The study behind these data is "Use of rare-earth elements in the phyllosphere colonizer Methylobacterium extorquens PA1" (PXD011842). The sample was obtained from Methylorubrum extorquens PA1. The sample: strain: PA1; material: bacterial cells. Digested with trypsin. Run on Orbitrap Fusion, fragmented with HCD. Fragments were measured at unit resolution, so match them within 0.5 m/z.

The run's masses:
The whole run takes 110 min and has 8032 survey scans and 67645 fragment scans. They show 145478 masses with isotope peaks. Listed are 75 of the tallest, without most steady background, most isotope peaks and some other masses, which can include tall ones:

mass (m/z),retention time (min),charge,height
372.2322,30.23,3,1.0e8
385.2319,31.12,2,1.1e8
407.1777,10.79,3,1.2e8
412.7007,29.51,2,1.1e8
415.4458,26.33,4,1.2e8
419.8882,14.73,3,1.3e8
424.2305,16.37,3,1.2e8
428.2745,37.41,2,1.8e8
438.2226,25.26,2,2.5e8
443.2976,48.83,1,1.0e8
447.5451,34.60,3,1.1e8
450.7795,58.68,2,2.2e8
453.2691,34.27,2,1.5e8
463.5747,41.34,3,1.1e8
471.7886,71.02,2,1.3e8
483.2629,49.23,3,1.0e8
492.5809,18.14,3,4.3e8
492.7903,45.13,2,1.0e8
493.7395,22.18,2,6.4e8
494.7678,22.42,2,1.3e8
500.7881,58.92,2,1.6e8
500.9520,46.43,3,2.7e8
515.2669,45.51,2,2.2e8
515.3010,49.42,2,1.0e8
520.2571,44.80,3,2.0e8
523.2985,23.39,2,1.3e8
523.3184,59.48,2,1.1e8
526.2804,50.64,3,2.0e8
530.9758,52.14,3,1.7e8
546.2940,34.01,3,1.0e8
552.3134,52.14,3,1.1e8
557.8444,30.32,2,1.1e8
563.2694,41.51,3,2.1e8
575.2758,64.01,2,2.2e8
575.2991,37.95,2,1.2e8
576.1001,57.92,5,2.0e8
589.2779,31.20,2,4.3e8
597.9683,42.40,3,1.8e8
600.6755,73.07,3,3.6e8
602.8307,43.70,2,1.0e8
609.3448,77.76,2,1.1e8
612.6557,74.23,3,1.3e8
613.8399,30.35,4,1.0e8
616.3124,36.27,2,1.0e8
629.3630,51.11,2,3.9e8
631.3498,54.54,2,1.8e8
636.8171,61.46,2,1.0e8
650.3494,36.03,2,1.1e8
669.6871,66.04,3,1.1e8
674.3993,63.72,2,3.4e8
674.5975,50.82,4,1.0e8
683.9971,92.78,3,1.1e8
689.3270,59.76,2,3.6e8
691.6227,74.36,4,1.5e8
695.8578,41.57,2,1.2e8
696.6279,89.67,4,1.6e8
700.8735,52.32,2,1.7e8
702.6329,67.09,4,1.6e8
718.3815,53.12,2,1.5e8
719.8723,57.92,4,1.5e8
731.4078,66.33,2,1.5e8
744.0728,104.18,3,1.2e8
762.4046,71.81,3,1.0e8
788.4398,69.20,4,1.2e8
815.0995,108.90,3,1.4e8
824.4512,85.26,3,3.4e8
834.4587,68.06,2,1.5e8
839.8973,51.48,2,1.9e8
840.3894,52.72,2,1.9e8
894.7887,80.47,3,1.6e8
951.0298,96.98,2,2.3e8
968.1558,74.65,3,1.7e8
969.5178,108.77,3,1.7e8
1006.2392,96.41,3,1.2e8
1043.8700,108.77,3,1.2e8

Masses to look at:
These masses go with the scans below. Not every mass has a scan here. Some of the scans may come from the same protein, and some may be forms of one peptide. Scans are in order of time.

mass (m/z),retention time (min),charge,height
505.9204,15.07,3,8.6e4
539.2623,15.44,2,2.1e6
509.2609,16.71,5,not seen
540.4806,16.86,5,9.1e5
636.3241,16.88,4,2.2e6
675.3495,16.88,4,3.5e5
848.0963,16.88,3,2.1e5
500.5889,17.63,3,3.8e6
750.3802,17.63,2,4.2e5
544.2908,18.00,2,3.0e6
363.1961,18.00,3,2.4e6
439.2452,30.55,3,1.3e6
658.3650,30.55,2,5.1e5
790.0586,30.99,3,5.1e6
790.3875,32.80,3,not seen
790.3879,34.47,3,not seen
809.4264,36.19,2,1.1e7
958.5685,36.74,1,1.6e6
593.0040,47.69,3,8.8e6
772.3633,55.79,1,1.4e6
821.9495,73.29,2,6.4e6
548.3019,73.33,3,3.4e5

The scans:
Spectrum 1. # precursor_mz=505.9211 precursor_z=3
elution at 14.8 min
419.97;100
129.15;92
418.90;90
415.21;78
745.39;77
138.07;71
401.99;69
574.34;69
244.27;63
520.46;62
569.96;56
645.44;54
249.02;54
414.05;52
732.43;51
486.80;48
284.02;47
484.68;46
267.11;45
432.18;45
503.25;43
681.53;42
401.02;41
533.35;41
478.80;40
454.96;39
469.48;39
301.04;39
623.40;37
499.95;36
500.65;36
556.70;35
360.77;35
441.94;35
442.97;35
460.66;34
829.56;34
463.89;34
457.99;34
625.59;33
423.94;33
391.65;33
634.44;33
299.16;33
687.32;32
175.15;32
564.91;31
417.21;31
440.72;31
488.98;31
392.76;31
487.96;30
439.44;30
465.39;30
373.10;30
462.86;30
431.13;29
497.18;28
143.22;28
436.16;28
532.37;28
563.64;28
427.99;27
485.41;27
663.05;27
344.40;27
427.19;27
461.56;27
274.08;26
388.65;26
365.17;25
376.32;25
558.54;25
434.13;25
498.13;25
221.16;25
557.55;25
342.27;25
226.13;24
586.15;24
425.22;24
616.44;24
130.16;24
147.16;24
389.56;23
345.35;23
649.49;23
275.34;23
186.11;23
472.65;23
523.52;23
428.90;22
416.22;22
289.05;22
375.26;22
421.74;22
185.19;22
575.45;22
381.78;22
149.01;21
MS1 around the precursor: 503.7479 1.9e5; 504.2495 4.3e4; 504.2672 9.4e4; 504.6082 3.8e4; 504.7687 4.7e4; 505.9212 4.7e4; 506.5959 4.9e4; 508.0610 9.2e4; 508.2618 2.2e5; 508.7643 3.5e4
Annotation: 147.16 (y1 +K), 244.27 (y2 +P), 432.18 (y4 +ST), 503.25 (y5 +A), 574.34 (y6 +A), 645.44 (y7 +A), 732.43 (y8 +S), 829.56 (y9 +P), 415.21 (y9 2+), 556.70 (y12 2+ +PGE), 649.49 (y14 2+ +GK), 687.32 (b7), 344.40 (b7 2+), 436.16 (b9 2+ +PS), 575.45 (y6 isotope)
Top hit: AM[Oxidation]GKPGEPSAAASTPK (98%)

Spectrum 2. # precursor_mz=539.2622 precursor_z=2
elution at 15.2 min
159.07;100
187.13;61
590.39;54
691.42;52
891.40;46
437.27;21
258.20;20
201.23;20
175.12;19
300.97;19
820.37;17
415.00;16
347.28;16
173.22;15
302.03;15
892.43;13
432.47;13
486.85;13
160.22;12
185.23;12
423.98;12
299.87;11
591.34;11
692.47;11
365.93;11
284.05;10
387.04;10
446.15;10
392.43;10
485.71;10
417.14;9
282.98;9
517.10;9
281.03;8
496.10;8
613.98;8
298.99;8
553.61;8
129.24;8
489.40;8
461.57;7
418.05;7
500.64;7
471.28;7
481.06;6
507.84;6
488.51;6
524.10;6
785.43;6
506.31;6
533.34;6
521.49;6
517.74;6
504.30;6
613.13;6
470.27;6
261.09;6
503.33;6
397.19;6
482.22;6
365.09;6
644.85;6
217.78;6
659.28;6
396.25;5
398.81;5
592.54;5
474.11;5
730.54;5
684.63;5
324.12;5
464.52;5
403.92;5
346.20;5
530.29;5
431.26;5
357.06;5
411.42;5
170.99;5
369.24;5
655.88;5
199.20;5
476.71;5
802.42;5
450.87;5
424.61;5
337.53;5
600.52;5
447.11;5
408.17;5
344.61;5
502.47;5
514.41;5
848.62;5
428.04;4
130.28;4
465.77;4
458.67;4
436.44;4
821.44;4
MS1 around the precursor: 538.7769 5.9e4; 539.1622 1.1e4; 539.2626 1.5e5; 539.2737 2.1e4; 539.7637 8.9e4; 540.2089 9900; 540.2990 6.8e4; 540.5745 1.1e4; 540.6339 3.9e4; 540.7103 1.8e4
Annotation: 175.12 (y1 +R), 347.28 (y3 +GD), 533.34 (y5 +SV), 590.39 (y6 +G), 691.42 (y7 +T), 820.37 (y8 +E), 891.40 (y9 +A), 187.13 (b2 +SV), 258.20 (b3 +A), 802.42 (y8-H2O), 369.24 (b4-H2O), 470.27 (b5-H2O), 159.07 (a2), 446.15 (y4 or y9 2+), 591.34 (y6 isotope), 692.47 (y7 isotope), 821.44 (y8 isotope), 892.43 (y9 isotope)
Top hit: SVAETGSVGDR (99%)

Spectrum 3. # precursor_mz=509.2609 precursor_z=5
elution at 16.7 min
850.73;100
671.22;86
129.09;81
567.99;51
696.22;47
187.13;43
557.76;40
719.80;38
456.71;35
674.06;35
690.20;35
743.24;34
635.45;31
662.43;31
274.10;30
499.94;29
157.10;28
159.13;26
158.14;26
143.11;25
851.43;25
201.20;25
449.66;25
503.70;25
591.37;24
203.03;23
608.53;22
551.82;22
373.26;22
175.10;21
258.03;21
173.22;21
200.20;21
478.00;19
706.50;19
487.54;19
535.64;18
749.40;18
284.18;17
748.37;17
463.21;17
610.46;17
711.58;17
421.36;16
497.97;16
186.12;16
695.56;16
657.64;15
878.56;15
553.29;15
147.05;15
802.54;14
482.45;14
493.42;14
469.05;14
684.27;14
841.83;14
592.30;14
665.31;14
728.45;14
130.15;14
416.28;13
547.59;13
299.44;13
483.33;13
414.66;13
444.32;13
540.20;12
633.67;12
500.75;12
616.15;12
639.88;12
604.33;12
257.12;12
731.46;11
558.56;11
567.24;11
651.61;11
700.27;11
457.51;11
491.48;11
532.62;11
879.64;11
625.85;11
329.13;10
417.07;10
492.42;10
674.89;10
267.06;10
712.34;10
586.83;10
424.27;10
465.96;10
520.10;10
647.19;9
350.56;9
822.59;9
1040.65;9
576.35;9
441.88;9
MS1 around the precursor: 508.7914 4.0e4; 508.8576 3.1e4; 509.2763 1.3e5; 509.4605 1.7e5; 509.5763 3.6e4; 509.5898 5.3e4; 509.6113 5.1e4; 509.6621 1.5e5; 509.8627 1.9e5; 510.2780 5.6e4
Annotation: 147.05 (y1 +K), 463.21 (y5), 591.37 (y7 +GA), 662.43 (y8 +A), 749.40 (y9 +S), 878.56 (y10 +E), 674.06 (y15 2+), 850.73 (y19 2+), 719.80 (y24 3+), 743.24 (y25 3+ +A), 201.20 (b2 +LS), 129.09 (y1-H2O), 173.22 (a2), 731.46 (y9-H2O or b16-H2O 2+), 1040.65 (b23 2+ or a12), 879.64 (y10 isotope)
Top hit: LSDAADAAKPGAKPDAGKESAGASASAK (99%)

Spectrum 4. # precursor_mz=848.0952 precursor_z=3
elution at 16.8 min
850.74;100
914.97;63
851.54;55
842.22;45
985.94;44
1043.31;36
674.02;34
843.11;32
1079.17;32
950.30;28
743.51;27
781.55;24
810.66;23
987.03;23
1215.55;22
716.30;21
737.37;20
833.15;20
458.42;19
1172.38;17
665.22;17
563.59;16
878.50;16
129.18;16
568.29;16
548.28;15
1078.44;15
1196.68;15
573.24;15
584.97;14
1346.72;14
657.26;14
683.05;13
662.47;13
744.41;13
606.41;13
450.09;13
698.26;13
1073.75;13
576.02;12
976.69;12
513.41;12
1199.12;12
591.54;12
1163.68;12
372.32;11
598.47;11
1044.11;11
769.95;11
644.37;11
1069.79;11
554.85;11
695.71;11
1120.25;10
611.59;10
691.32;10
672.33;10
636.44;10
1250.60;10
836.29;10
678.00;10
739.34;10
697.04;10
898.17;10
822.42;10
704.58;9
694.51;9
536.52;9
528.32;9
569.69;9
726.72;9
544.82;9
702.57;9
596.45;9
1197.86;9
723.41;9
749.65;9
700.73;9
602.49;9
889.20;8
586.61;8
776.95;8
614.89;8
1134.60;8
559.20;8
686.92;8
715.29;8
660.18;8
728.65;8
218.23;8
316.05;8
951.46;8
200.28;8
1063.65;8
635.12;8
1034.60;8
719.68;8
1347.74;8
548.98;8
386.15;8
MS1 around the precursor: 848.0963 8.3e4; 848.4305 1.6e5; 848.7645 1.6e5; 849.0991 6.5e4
Same neutral mass as scan 3, at another charge and at about the same time. Shared peaks include scan 3's y7, y8, y10, y15 2+, y19 2+ and y24 3+.
Annotation: 218.23 (y2 +AK), 591.54 (y7), 662.47 (y8 +A), 878.50 (y10 +ES), 1063.65 (y12 +GK), 1134.60 (y13 +A), 1346.72 (y15 +PD), 674.02 (y15 2+), 850.74 (y19 2+), 914.97 (y20 2+ +K), 950.30 (y21 2+ +A), 985.94 (y22 2+ +A), 1043.31 (y23 2+ +D), 719.68 (y24 3+ +A), 1215.55 (y27 2+ +SDA), 458.42 (b5), 573.24 (b6 +D), 644.37 (b7 +A), 715.29 (b8 +A), 1196.68 (b13), 833.15 (b18 2+), 129.18 (y1-H2O), 976.69 (b21 2+ or y22-H2O 2+), 842.22 (prec-H2O 3+), 1197.86 (b13 isotope), 1347.74 (y15 isotope)
Top hit: LSDAADAAKPGAKPDAGKESAGASASAK (99%)

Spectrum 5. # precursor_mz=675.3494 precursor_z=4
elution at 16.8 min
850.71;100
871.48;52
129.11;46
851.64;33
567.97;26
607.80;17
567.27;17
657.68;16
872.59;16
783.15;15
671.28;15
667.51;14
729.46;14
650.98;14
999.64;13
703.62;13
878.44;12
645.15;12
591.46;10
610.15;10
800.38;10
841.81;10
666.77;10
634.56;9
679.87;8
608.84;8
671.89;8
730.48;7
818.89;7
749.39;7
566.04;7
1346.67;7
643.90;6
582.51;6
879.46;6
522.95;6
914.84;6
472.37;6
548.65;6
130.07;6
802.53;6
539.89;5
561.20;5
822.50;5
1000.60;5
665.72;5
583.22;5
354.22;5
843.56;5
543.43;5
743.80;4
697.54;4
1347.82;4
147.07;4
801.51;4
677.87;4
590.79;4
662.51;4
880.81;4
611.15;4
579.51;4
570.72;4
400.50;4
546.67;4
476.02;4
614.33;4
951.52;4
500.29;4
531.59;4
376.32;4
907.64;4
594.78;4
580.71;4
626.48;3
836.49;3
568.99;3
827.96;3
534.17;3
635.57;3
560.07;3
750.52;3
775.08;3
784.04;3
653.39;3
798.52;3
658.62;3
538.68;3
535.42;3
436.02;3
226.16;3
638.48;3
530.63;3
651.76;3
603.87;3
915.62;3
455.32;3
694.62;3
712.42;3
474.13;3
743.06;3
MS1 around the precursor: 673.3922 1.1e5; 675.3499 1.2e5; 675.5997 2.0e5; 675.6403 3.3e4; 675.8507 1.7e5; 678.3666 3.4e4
Relative to scan 3, this peptide measures about 156.10 Da heavier. Shared peaks include that scan's y1, y7, y8, y9, y10 and y19 2+.
Annotation: 147.07 (y1 +K), 376.32 (y4 +ASA), 591.46 (y7 +GAS), 662.51 (y8 +A), 749.39 (y9 +S), 878.44 (y10 +E), 567.97 (y13 2+ +AGK), 1346.67 (y15 +PD), 850.71 (y19 2+), 610.15 (y20 3+ +K), 657.68 (y22 3+ +AA), 472.37 (b4), 543.43 (b5 +A), 614.33 (b6 +A), 729.46 (b7 +D), 800.38 (b8 +A), 871.48 (b9 +A), 999.64 (b10 +K), 783.15 (b16 2+), 607.80 (b19 3+ +AGK), 650.98 (b20 3+ +E), 679.87 (b21 3+ +S), 703.62 (b22 3+ +A), 455.32 (b4-NH3), 712.42 (b7-NH3), 129.11 (a1 or y1-H2O), 671.28 (prec-H2O 4+), 730.48 (b7 isotope), 750.52 (y9 isotope), 801.51 (b8 isotope), 872.59 (b9 isotope), 879.46 (y10 isotope), 1000.60 (b10 isotope), 1347.82 (y15 isotope)
Top hit: RLSDAADAAKPGAKPDAGKESAGASASAK (99%)

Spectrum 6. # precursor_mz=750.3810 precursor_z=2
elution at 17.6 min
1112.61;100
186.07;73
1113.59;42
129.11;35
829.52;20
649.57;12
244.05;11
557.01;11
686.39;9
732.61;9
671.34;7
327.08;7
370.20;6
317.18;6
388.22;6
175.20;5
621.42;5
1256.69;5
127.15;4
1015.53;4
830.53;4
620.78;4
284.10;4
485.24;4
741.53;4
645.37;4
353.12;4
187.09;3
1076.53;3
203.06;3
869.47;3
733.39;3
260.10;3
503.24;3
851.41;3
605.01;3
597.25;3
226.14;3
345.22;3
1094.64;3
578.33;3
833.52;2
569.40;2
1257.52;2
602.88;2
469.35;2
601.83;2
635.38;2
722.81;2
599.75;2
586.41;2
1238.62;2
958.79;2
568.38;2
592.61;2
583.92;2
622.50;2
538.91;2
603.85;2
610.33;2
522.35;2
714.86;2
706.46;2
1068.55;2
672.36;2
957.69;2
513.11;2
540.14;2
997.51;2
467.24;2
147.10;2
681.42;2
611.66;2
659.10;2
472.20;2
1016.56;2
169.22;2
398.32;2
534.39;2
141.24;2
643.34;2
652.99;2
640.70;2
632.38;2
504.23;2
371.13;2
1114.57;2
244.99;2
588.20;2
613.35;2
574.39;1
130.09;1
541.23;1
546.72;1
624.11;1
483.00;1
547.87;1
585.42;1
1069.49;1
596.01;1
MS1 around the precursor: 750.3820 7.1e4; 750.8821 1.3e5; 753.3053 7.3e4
Against scan 1, this peptide measures about 15.99 Da lighter. Recurring here: scan 1's y2, y5, y7, y8, y9, y12 2+ and y14 2+. Moved by the same mass: that scan's b7 to 671.34.
Annotation: 244.05 (y2 +PK), 345.22 (y3 +T), 503.24 (y5 +AS), 645.37 (y7 +AA), 732.61 (y8 +S), 829.52 (y9 +P), 1015.53 (y11 +GE), 1112.61 (y12 +P), 557.01 (y12 2+), 649.57 (y14 2+ +GK), 203.06 (b2 +AM), 260.10 (b3 +G), 388.22 (b4 +K), 485.24 (b5 +P), 671.34 (b7 +GE), 1256.69 (b14), 129.11 (y1-H2O), 226.14 (y2-H2O), 1094.64 (y12-H2O), 370.20 (b4-H2O), 1238.62 (b14-H2O), 175.20 (a2), 741.53 (prec-H2O 2+), 672.36 (b7 isotope), 830.53 (y9 isotope), 1016.56 (y11 isotope), 1113.59 (y12 isotope), 1257.52 (b14 isotope)
Top hit: AMGKPGEPSAAASTPK (99%)

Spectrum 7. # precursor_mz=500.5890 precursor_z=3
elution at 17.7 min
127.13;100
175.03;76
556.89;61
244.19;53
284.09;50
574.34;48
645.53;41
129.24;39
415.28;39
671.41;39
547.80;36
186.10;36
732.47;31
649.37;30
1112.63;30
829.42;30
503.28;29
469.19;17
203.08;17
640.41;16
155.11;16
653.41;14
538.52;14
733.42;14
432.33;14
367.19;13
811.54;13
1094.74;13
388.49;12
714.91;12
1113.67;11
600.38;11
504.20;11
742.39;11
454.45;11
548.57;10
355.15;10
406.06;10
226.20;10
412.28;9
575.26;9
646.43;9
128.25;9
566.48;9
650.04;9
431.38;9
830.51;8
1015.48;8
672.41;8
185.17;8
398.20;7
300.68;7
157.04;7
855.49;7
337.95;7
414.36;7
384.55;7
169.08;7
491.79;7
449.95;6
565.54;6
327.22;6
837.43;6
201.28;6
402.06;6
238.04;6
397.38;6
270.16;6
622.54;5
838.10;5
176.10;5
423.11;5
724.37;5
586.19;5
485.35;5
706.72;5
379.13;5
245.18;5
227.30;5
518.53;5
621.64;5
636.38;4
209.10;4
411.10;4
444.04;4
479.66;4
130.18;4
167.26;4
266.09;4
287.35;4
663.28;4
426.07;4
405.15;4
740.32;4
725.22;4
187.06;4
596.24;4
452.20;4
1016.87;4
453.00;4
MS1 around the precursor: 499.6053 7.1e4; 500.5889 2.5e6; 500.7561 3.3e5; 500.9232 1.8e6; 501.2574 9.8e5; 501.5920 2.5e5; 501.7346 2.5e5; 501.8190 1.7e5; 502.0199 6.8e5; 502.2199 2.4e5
The same neutral mass as scan 6, at another charge and at about the same time. Shared peaks include that scan's y5, y7, y8, y9, y11, y12, y12 2+ and y14 2+.
Annotation: 244.19 (y2 +PK), 432.33 (y4 +ST), 503.28 (y5 +A), 574.34 (y6 +A), 645.53 (y7 +A), 732.47 (y8 +S), 367.19 (y8 2+), 829.42 (y9 +P), 415.28 (y9 2+), 1015.48 (y11 +GE), 1112.63 (y12 +P), 556.89 (y12 2+), 649.37 (y14 2+ +GK), 714.91 (y15 2+ +M), 203.08 (b2 +AM), 671.41 (b7), 855.49 (b9 +PS), 129.24 (y1-H2O), 226.20 (y2-H2O), 327.22 (y3-H2O), 640.41 (y14-H2O 2+), 185.17 (b2-H2O), 653.41 (b7-H2O), 837.43 (b9-H2O), 175.03 (a2), 504.20 (y5 isotope), 575.26 (y6 isotope), 646.43 (y7 isotope), 672.41 (b7 isotope), 733.42 (y8 isotope), 830.51 (y9 isotope), 1113.67 (y12 isotope)
Top hit: AMGKPGEPSAAASTPK (99%)

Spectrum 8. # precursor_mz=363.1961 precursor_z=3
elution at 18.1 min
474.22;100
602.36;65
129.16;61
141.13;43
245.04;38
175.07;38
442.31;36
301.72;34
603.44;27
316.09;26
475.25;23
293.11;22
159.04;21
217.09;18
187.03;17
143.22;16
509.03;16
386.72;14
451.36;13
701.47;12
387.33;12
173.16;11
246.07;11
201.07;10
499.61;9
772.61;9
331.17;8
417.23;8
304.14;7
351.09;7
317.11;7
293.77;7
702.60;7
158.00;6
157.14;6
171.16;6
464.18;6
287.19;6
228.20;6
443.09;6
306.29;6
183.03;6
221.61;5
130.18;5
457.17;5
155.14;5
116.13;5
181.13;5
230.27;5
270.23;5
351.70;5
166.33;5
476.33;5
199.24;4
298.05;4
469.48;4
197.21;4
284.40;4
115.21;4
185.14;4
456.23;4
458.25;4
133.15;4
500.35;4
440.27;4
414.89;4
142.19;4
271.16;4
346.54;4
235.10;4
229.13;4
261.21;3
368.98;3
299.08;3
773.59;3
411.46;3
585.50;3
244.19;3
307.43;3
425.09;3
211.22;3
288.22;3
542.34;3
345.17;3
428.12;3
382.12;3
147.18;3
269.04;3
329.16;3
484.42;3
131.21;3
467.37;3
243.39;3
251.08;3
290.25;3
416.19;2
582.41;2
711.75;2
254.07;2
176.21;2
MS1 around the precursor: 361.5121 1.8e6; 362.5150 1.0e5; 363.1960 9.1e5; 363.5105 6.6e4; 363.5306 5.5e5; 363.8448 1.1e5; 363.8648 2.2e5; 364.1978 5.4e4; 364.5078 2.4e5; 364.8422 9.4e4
Annotation: 175.07 (y1 +R), 304.14 (y2 +E), 417.23 (y3 +L), 474.22 (y4 +G), 602.36 (y5 +K), 301.72 (y5 2+), 701.47 (y6 +V), 386.72 (y7 2+ +A), 451.36 (y8 2+ +E), 509.03 (y9 2+ +D), 187.03 (b2 +AD), 316.09 (b3 +E), 442.31 (y8-H2O 2+), 159.04 (a2), 293.11 (y5-NH3 2+ or y5-H2O 2+), 475.25 (y4 isotope), 603.44 (y5 isotope), 702.60 (y6 isotope)
Top hit: ADEAVKGLER (99%)

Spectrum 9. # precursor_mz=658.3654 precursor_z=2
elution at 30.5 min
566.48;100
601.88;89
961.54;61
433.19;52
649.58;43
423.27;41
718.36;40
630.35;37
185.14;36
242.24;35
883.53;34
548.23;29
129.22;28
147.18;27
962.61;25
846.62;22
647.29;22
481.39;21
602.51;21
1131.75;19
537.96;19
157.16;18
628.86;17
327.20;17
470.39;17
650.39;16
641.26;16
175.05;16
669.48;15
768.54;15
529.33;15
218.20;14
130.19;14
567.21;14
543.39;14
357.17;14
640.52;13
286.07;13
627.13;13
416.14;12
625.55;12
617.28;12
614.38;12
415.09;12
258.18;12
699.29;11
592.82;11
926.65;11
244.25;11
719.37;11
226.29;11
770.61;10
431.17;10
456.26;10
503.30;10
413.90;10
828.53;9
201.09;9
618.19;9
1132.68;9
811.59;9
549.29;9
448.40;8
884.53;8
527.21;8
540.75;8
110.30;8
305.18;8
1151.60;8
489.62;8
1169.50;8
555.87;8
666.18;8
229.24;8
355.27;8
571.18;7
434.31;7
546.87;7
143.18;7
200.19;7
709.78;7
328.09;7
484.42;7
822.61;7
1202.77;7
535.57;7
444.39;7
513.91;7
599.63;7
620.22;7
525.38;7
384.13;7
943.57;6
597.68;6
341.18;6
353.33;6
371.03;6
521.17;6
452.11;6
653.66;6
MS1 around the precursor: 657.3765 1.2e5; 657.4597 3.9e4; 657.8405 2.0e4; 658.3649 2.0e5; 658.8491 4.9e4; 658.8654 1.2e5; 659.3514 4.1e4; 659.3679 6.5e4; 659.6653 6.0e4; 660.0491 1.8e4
Annotation: 147.18 (y1 +K), 218.20 (y2 +A), 305.18 (y3 +S), 433.19 (y4 +Q), 548.23 (y5 +D), 647.29 (y6 +V), 718.36 (y7 +A), 846.62 (y8 +K), 961.54 (y9 +D), 481.39 (y9 2+), 537.96 (y10 2+ +L), 1131.75 (y11 +G), 566.48 (y11 2+), 1202.77 (y12 +A), 601.88 (y12 2+), 185.14 (b2 +IA), 242.24 (b3 +G), 355.27 (b4 +L), 470.39 (b5 +D), 669.48 (b7 +KA), 768.54 (b8 +V), 883.53 (b9 +D), 1169.50 (b12 +QSA), 129.22 (y1-H2O), 200.19 (y2-H2O), 201.09 (y2-NH3), 630.35 (y6-NH3), 828.53 (y8-H2O), 943.57 (y9-H2O), 452.11 (b5-H2O), 1151.60 (b12-H2O), 157.16 (a2), 327.20 (a4), 649.58 (prec-H2O 2+), 434.31 (y4 isotope), 549.29 (y5 isotope), 719.37 (y7 isotope), 884.53 (b9 isotope), 962.61 (y9 isotope), 1132.68 (y11 isotope)
Top hit: IAGLDKAVDQSAK (99%)

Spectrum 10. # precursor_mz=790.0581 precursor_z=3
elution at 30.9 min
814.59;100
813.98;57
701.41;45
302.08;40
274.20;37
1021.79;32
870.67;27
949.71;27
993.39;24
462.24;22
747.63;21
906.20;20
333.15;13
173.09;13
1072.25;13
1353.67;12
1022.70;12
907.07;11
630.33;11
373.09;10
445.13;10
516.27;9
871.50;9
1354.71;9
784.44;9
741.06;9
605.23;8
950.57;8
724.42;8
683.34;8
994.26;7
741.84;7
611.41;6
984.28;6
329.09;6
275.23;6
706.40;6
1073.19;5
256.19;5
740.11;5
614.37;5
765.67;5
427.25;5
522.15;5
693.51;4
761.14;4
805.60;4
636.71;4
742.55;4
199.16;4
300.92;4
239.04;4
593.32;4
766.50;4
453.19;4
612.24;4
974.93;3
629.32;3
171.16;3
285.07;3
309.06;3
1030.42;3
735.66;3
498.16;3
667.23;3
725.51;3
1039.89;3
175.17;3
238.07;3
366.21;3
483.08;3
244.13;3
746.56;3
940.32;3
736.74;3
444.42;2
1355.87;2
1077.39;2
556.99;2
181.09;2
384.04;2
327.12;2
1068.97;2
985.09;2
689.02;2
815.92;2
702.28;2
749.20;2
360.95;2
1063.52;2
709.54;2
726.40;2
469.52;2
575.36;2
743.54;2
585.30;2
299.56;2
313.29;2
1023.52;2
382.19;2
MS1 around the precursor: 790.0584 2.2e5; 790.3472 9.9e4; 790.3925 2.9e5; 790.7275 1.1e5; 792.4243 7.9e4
Annotation: 175.17 (y1 +R), 274.20 (y2 +V), 614.37 (y5 +PQD), 693.51 (y13 2+), 813.98 (y16 2+ +PGS), 870.67 (y17 2+ +L), 906.20 (y18 2+ +A), 949.71 (y19 2+ +S), 993.39 (y20 2+ +S), 1021.79 (y21 2+ +G), 1072.25 (y22 2+ +T), 747.63 (y23 3+ +P), 327.12 (b4), 629.32 (b8), 742.55 (b9 +L), 1353.67 (b16), 256.19 (y2-H2O), 366.21 (b5-H2O), 453.19 (b6-H2O), 724.42 (b9-H2O), 784.44 (prec-H2O 3+), 725.51 (b9-H2O isotope), 743.54 (b9 isotope), 1354.71 (b16 isotope)
Top hit: AGPTGSSALPGSNAQGSSARPQDVR (99%)

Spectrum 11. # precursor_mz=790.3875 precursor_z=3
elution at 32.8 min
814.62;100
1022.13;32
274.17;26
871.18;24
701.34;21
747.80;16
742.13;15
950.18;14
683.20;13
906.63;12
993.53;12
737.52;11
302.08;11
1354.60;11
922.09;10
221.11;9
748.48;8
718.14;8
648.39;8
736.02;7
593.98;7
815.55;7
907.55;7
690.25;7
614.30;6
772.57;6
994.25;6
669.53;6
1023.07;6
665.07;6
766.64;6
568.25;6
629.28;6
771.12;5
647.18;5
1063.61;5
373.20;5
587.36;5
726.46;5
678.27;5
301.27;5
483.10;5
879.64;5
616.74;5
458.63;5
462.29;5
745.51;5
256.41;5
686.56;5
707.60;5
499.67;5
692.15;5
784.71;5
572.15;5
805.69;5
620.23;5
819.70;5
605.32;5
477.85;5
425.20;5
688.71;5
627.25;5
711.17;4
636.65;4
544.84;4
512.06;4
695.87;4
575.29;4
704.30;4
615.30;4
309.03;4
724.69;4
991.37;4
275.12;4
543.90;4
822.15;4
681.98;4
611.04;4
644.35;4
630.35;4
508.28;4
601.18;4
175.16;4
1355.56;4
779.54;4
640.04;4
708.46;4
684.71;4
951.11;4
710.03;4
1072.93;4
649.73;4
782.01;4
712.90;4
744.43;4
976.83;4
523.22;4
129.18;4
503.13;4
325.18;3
Annotation: 175.16 (y1 +R), 274.17 (y2 +V), 614.30 (y5 +PQD), 737.52 (y14 2+), 814.62 (y16 2+ +PG), 871.18 (y17 2+ +L), 906.63 (y18 2+ +A), 950.18 (y19 2+ +S), 993.53 (y20 2+ +S), 1022.13 (y21 2+ +G), 747.80 (y23 3+ +PT), 129.18 (b2 +AG), 629.28 (b8), 1354.60 (b16), 1355.56 (b16 isotope)
Top hit: AGPTGSSALPGSN[Deamidated]AQGSSARPQDVR (40%); AGPTGSSALPGSNAQ[Deamidated]GSSARPQDVR (35%); AGPTGSSALPGSNAQGSSARPQ[Deamidated]DVR (15%)
Same sequence; the site is what is uncertain.

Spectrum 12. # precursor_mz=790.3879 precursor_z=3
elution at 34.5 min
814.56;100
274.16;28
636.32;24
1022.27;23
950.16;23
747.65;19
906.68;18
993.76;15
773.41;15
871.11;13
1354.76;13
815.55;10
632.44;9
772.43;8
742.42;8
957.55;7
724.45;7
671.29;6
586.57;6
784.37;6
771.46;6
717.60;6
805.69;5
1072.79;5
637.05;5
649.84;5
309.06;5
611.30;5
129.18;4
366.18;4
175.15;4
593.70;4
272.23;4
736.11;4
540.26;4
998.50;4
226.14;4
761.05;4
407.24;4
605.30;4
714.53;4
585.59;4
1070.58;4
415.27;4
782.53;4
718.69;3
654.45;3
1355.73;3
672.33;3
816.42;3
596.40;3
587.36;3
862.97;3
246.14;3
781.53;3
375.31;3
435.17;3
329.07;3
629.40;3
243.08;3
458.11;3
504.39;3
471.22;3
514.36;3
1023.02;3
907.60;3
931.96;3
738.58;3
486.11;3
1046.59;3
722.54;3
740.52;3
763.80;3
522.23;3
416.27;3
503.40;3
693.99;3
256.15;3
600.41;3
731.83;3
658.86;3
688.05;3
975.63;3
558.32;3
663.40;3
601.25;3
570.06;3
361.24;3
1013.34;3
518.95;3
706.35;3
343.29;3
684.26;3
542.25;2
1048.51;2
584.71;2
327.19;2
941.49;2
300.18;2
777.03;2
Annotation: 175.15 (y1 +R), 274.16 (y2 +V), 636.32 (y12 2+), 693.99 (y13 2+ +N[Deamidated]), 814.56 (y16 2+ +PGS), 871.11 (y17 2+ +L), 906.68 (y18 2+ +A), 950.16 (y19 2+ +S), 993.76 (y20 2+ +S), 1022.27 (y21 2+ +G), 129.18 (b2 +AG), 226.14 (b3 +P), 327.19 (b4 +T), 471.22 (b6 +GS), 558.32 (b7 +S), 629.40 (b8 +A), 742.42 (b9 +L), 1354.76 (b16), 596.40 (y5-H2O), 724.45 (b9-H2O), 1355.73 (b16 isotope)
Top hit: AGPTGSSALPGSN[Deamidated]AQGSSARPQDVR (50%); AGPTGSSALPGSNAQ[Deamidated]GSSARPQDVR (25%); AGPTGSSALPGSNAQGSSARPQ[Deamidated]DVR (15%)
Same sequence; the site is what is uncertain.

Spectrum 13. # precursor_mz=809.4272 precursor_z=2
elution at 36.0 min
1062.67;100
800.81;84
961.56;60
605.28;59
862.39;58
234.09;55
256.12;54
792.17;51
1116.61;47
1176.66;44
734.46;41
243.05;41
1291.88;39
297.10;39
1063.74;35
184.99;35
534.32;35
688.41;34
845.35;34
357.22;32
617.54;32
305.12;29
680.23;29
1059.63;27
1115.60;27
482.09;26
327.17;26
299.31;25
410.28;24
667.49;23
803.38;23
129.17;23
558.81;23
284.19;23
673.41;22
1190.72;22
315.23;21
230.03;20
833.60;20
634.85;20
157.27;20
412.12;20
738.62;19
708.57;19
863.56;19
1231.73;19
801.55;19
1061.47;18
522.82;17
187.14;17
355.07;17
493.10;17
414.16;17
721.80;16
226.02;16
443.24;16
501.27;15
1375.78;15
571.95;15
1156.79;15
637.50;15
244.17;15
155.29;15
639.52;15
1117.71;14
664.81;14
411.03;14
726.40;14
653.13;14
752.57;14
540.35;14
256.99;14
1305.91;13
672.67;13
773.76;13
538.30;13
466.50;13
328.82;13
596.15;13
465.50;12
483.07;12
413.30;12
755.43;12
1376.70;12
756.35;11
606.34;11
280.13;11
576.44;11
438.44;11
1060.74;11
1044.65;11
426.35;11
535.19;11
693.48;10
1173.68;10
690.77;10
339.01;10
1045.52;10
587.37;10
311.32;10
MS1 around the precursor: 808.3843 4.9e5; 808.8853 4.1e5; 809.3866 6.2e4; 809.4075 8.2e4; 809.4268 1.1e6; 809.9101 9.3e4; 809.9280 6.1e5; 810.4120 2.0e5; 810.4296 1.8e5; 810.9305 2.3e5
Annotation: 234.09 (y2 +SK), 305.12 (y3 +A), 534.32 (y5 +TQ), 605.28 (y6 +A), 734.46 (y7 +E), 862.39 (y8 +Q), 961.56 (y9 +V), 1062.67 (y10 +T), 1190.72 (y11 +Q), 1291.88 (y12 +T), 184.99 (b2 +IA), 256.12 (b3 +A), 327.17 (b4 +A), 410.28 (b5-H2O), 538.30 (b6-H2O), 800.81 (prec-H2O 2+), 535.19 (y5 isotope), 606.34 (y6 isotope), 863.56 (y8 isotope), 1063.74 (y10 isotope)
Top hit: IAAATQTVQEATQASK (99%)

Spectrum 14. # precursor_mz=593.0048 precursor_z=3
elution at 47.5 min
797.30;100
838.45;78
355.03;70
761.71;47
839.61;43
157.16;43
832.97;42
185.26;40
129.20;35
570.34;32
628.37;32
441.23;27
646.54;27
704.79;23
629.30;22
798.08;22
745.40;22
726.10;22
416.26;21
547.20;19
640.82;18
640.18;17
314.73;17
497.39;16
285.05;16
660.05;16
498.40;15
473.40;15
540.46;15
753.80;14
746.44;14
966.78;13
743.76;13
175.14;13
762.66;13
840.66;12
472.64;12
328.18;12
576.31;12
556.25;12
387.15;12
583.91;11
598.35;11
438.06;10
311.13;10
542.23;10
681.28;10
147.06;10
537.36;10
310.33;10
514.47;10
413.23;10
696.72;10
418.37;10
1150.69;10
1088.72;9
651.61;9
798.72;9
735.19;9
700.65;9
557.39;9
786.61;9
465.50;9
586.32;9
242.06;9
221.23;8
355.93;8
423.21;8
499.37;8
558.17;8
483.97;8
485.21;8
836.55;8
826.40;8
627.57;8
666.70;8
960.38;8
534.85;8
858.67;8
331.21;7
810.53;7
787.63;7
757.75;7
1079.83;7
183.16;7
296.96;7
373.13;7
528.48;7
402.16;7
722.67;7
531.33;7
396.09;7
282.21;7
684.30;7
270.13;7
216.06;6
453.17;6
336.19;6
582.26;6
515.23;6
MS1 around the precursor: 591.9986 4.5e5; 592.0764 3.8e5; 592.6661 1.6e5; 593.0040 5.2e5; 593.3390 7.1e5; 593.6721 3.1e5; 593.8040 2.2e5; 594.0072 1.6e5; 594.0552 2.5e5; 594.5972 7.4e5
Annotation: 175.14 (y1 +R), 416.26 (y4 +AVA), 531.33 (y5 +D), 628.37 (y6 +P), 838.45 (y8 +PL), 966.78 (y9 +K), 483.97 (y9 2+), 1079.83 (y10 +L), 540.46 (y10 2+), 1150.69 (y11 +A), 640.18 (y12 2+ +Q), 704.79 (y13 2+ +E), 761.71 (y14 2+ +N), 797.30 (y15 2+ +A), 185.26 (b2 +LA), 328.18 (y3-NH3), 157.16 (a2 or y1-H2O), 681.28 (b7-NH3 or b13 2+), 839.61 (y8 isotope)
Top hit: LAANEQALKPLPDAVAR (99%)

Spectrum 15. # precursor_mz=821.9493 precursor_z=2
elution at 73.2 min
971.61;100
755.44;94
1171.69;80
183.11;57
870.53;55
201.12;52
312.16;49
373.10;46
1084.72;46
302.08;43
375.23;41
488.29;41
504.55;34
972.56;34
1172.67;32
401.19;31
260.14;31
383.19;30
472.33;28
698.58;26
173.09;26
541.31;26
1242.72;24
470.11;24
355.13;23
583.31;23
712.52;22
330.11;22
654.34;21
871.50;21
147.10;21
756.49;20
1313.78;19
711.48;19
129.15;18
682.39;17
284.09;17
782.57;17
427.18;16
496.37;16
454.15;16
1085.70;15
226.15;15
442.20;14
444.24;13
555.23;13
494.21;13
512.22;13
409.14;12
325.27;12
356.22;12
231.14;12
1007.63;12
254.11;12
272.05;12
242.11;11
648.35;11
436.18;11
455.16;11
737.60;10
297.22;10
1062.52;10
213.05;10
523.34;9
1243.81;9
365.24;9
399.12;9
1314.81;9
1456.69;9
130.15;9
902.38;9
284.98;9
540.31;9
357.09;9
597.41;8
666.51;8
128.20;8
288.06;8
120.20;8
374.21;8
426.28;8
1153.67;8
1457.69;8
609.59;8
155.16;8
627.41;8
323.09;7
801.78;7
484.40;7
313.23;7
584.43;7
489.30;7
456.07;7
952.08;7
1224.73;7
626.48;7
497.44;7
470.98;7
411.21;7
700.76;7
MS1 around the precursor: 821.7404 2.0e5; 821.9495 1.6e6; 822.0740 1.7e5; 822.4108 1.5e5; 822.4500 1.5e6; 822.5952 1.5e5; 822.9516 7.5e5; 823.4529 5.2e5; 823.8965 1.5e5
Annotation: 147.10 (y1 +K), 260.14 (y2 +L), 375.23 (y3 +D), 488.29 (y4 +L), 698.58 (y6 +PI), 755.44 (y7 +G), 870.53 (y8 +D), 971.61 (y9 +T), 1084.72 (y10 +L), 1171.69 (y11 +S), 1242.72 (y12 +A), 1313.78 (y13 +A), 201.12 (b2 +VT), 330.11 (b3 +E), 401.19 (b4 +A), 472.33 (b5 +A), 129.15 (y1-H2O), 1153.67 (y11-H2O), 1224.73 (y12-H2O), 183.11 (b2-H2O), 312.16 (b3-H2O), 383.19 (b4-H2O), 541.31 (b6-H2O), 654.34 (b7-H2O), 173.09 (a2), 302.08 (a3), 444.24 (a5), 489.30 (y4 isotope), 756.49 (y7 isotope), 871.50 (y8 isotope), 972.56 (y9 isotope), 1085.70 (y10 isotope), 1172.67 (y11 isotope), 1243.81 (y12 isotope), 1314.81 (y13 isotope)
Top hit: VTEAASLTDGPILDLK (99%)

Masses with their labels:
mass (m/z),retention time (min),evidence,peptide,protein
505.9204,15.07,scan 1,AM[Oxidation]GKPGEPSAAASTPK,Translation initiation factor 2 (A0A2N9AXV3)
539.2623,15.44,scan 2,SVAETGSVGDR,Translation initiation factor 2 (A0A2N9AXV3)
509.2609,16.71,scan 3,LSDAADAAKPGAKPDAGKESAGASASAK,Translation initiation factor 2 (A0A2N9AXV3)
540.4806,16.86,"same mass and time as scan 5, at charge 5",RLSDAADAAKPGAKPDAGKESAGASASAK,Translation initiation factor 2 (A0A2N9AXV3)
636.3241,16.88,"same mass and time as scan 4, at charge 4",LSDAADAAKPGAKPDAGKESAGASASAK,Translation initiation factor 2 (A0A2N9AXV3)
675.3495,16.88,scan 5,RLSDAADAAKPGAKPDAGKESAGASASAK,Translation initiation factor 2 (A0A2N9AXV3)
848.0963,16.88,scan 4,LSDAADAAKPGAKPDAGKESAGASASAK,Translation initiation factor 2 (A0A2N9AXV3)
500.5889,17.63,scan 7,AMGKPGEPSAAASTPK,Translation initiation factor 2 (A0A2N9AXV3)
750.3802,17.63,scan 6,AMGKPGEPSAAASTPK,Translation initiation factor 2 (A0A2N9AXV3)
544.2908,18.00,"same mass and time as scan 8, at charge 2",ADEAVKGLER,Translation initiation factor 2 (A0A2N9AXV3)
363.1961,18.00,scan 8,ADEAVKGLER,Translation initiation factor 2 (A0A2N9AXV3)
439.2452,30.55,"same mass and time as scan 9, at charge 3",IAGLDKAVDQSAK,Translation initiation factor 2 (A0A2N9AXV3)
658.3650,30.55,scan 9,IAGLDKAVDQSAK,Translation initiation factor 2 (A0A2N9AXV3)
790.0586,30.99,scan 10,AGPTGSSALPGSNAQGSSARPQDVR,a variant or close relative of Translation initiation factor 2 (A0A2N9AXV3)
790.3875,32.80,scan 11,AGPTGSSALPGSN[Deamidated]AQGSSARPQDVR (site uncertain),a variant or close relative of Translation initiation factor 2 (A0A2N9AXV3)
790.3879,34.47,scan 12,AGPTGSSALPGSN[Deamidated]AQGSSARPQDVR (site uncertain),a variant or close relative of Translation initiation factor 2 (A0A2N9AXV3)
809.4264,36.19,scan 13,IAAATQTVQEATQASK,Translation initiation factor 2 (A0A2N9AXV3)
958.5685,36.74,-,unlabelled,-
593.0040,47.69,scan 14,LAANEQALKPLPDAVAR,Translation initiation factor 2 (A0A2N9AXV3)
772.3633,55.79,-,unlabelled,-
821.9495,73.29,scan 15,VTEAASLTDGPILDLK,Translation initiation factor 2 (A0A2N9AXV3)
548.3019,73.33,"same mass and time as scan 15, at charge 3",VTEAASLTDGPILDLK,Translation initiation factor 2 (A0A2N9AXV3)

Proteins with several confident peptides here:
- Scans 1, 2, 3, 4, 5, 6, 7, 8, 9, 10, 11, 12, 13, 14 and 15: 10 peptides of Translation initiation factor 2 (TK0001_5588, A0A2N9AXV3, Methylorubrum extorquens) or of its close relatives.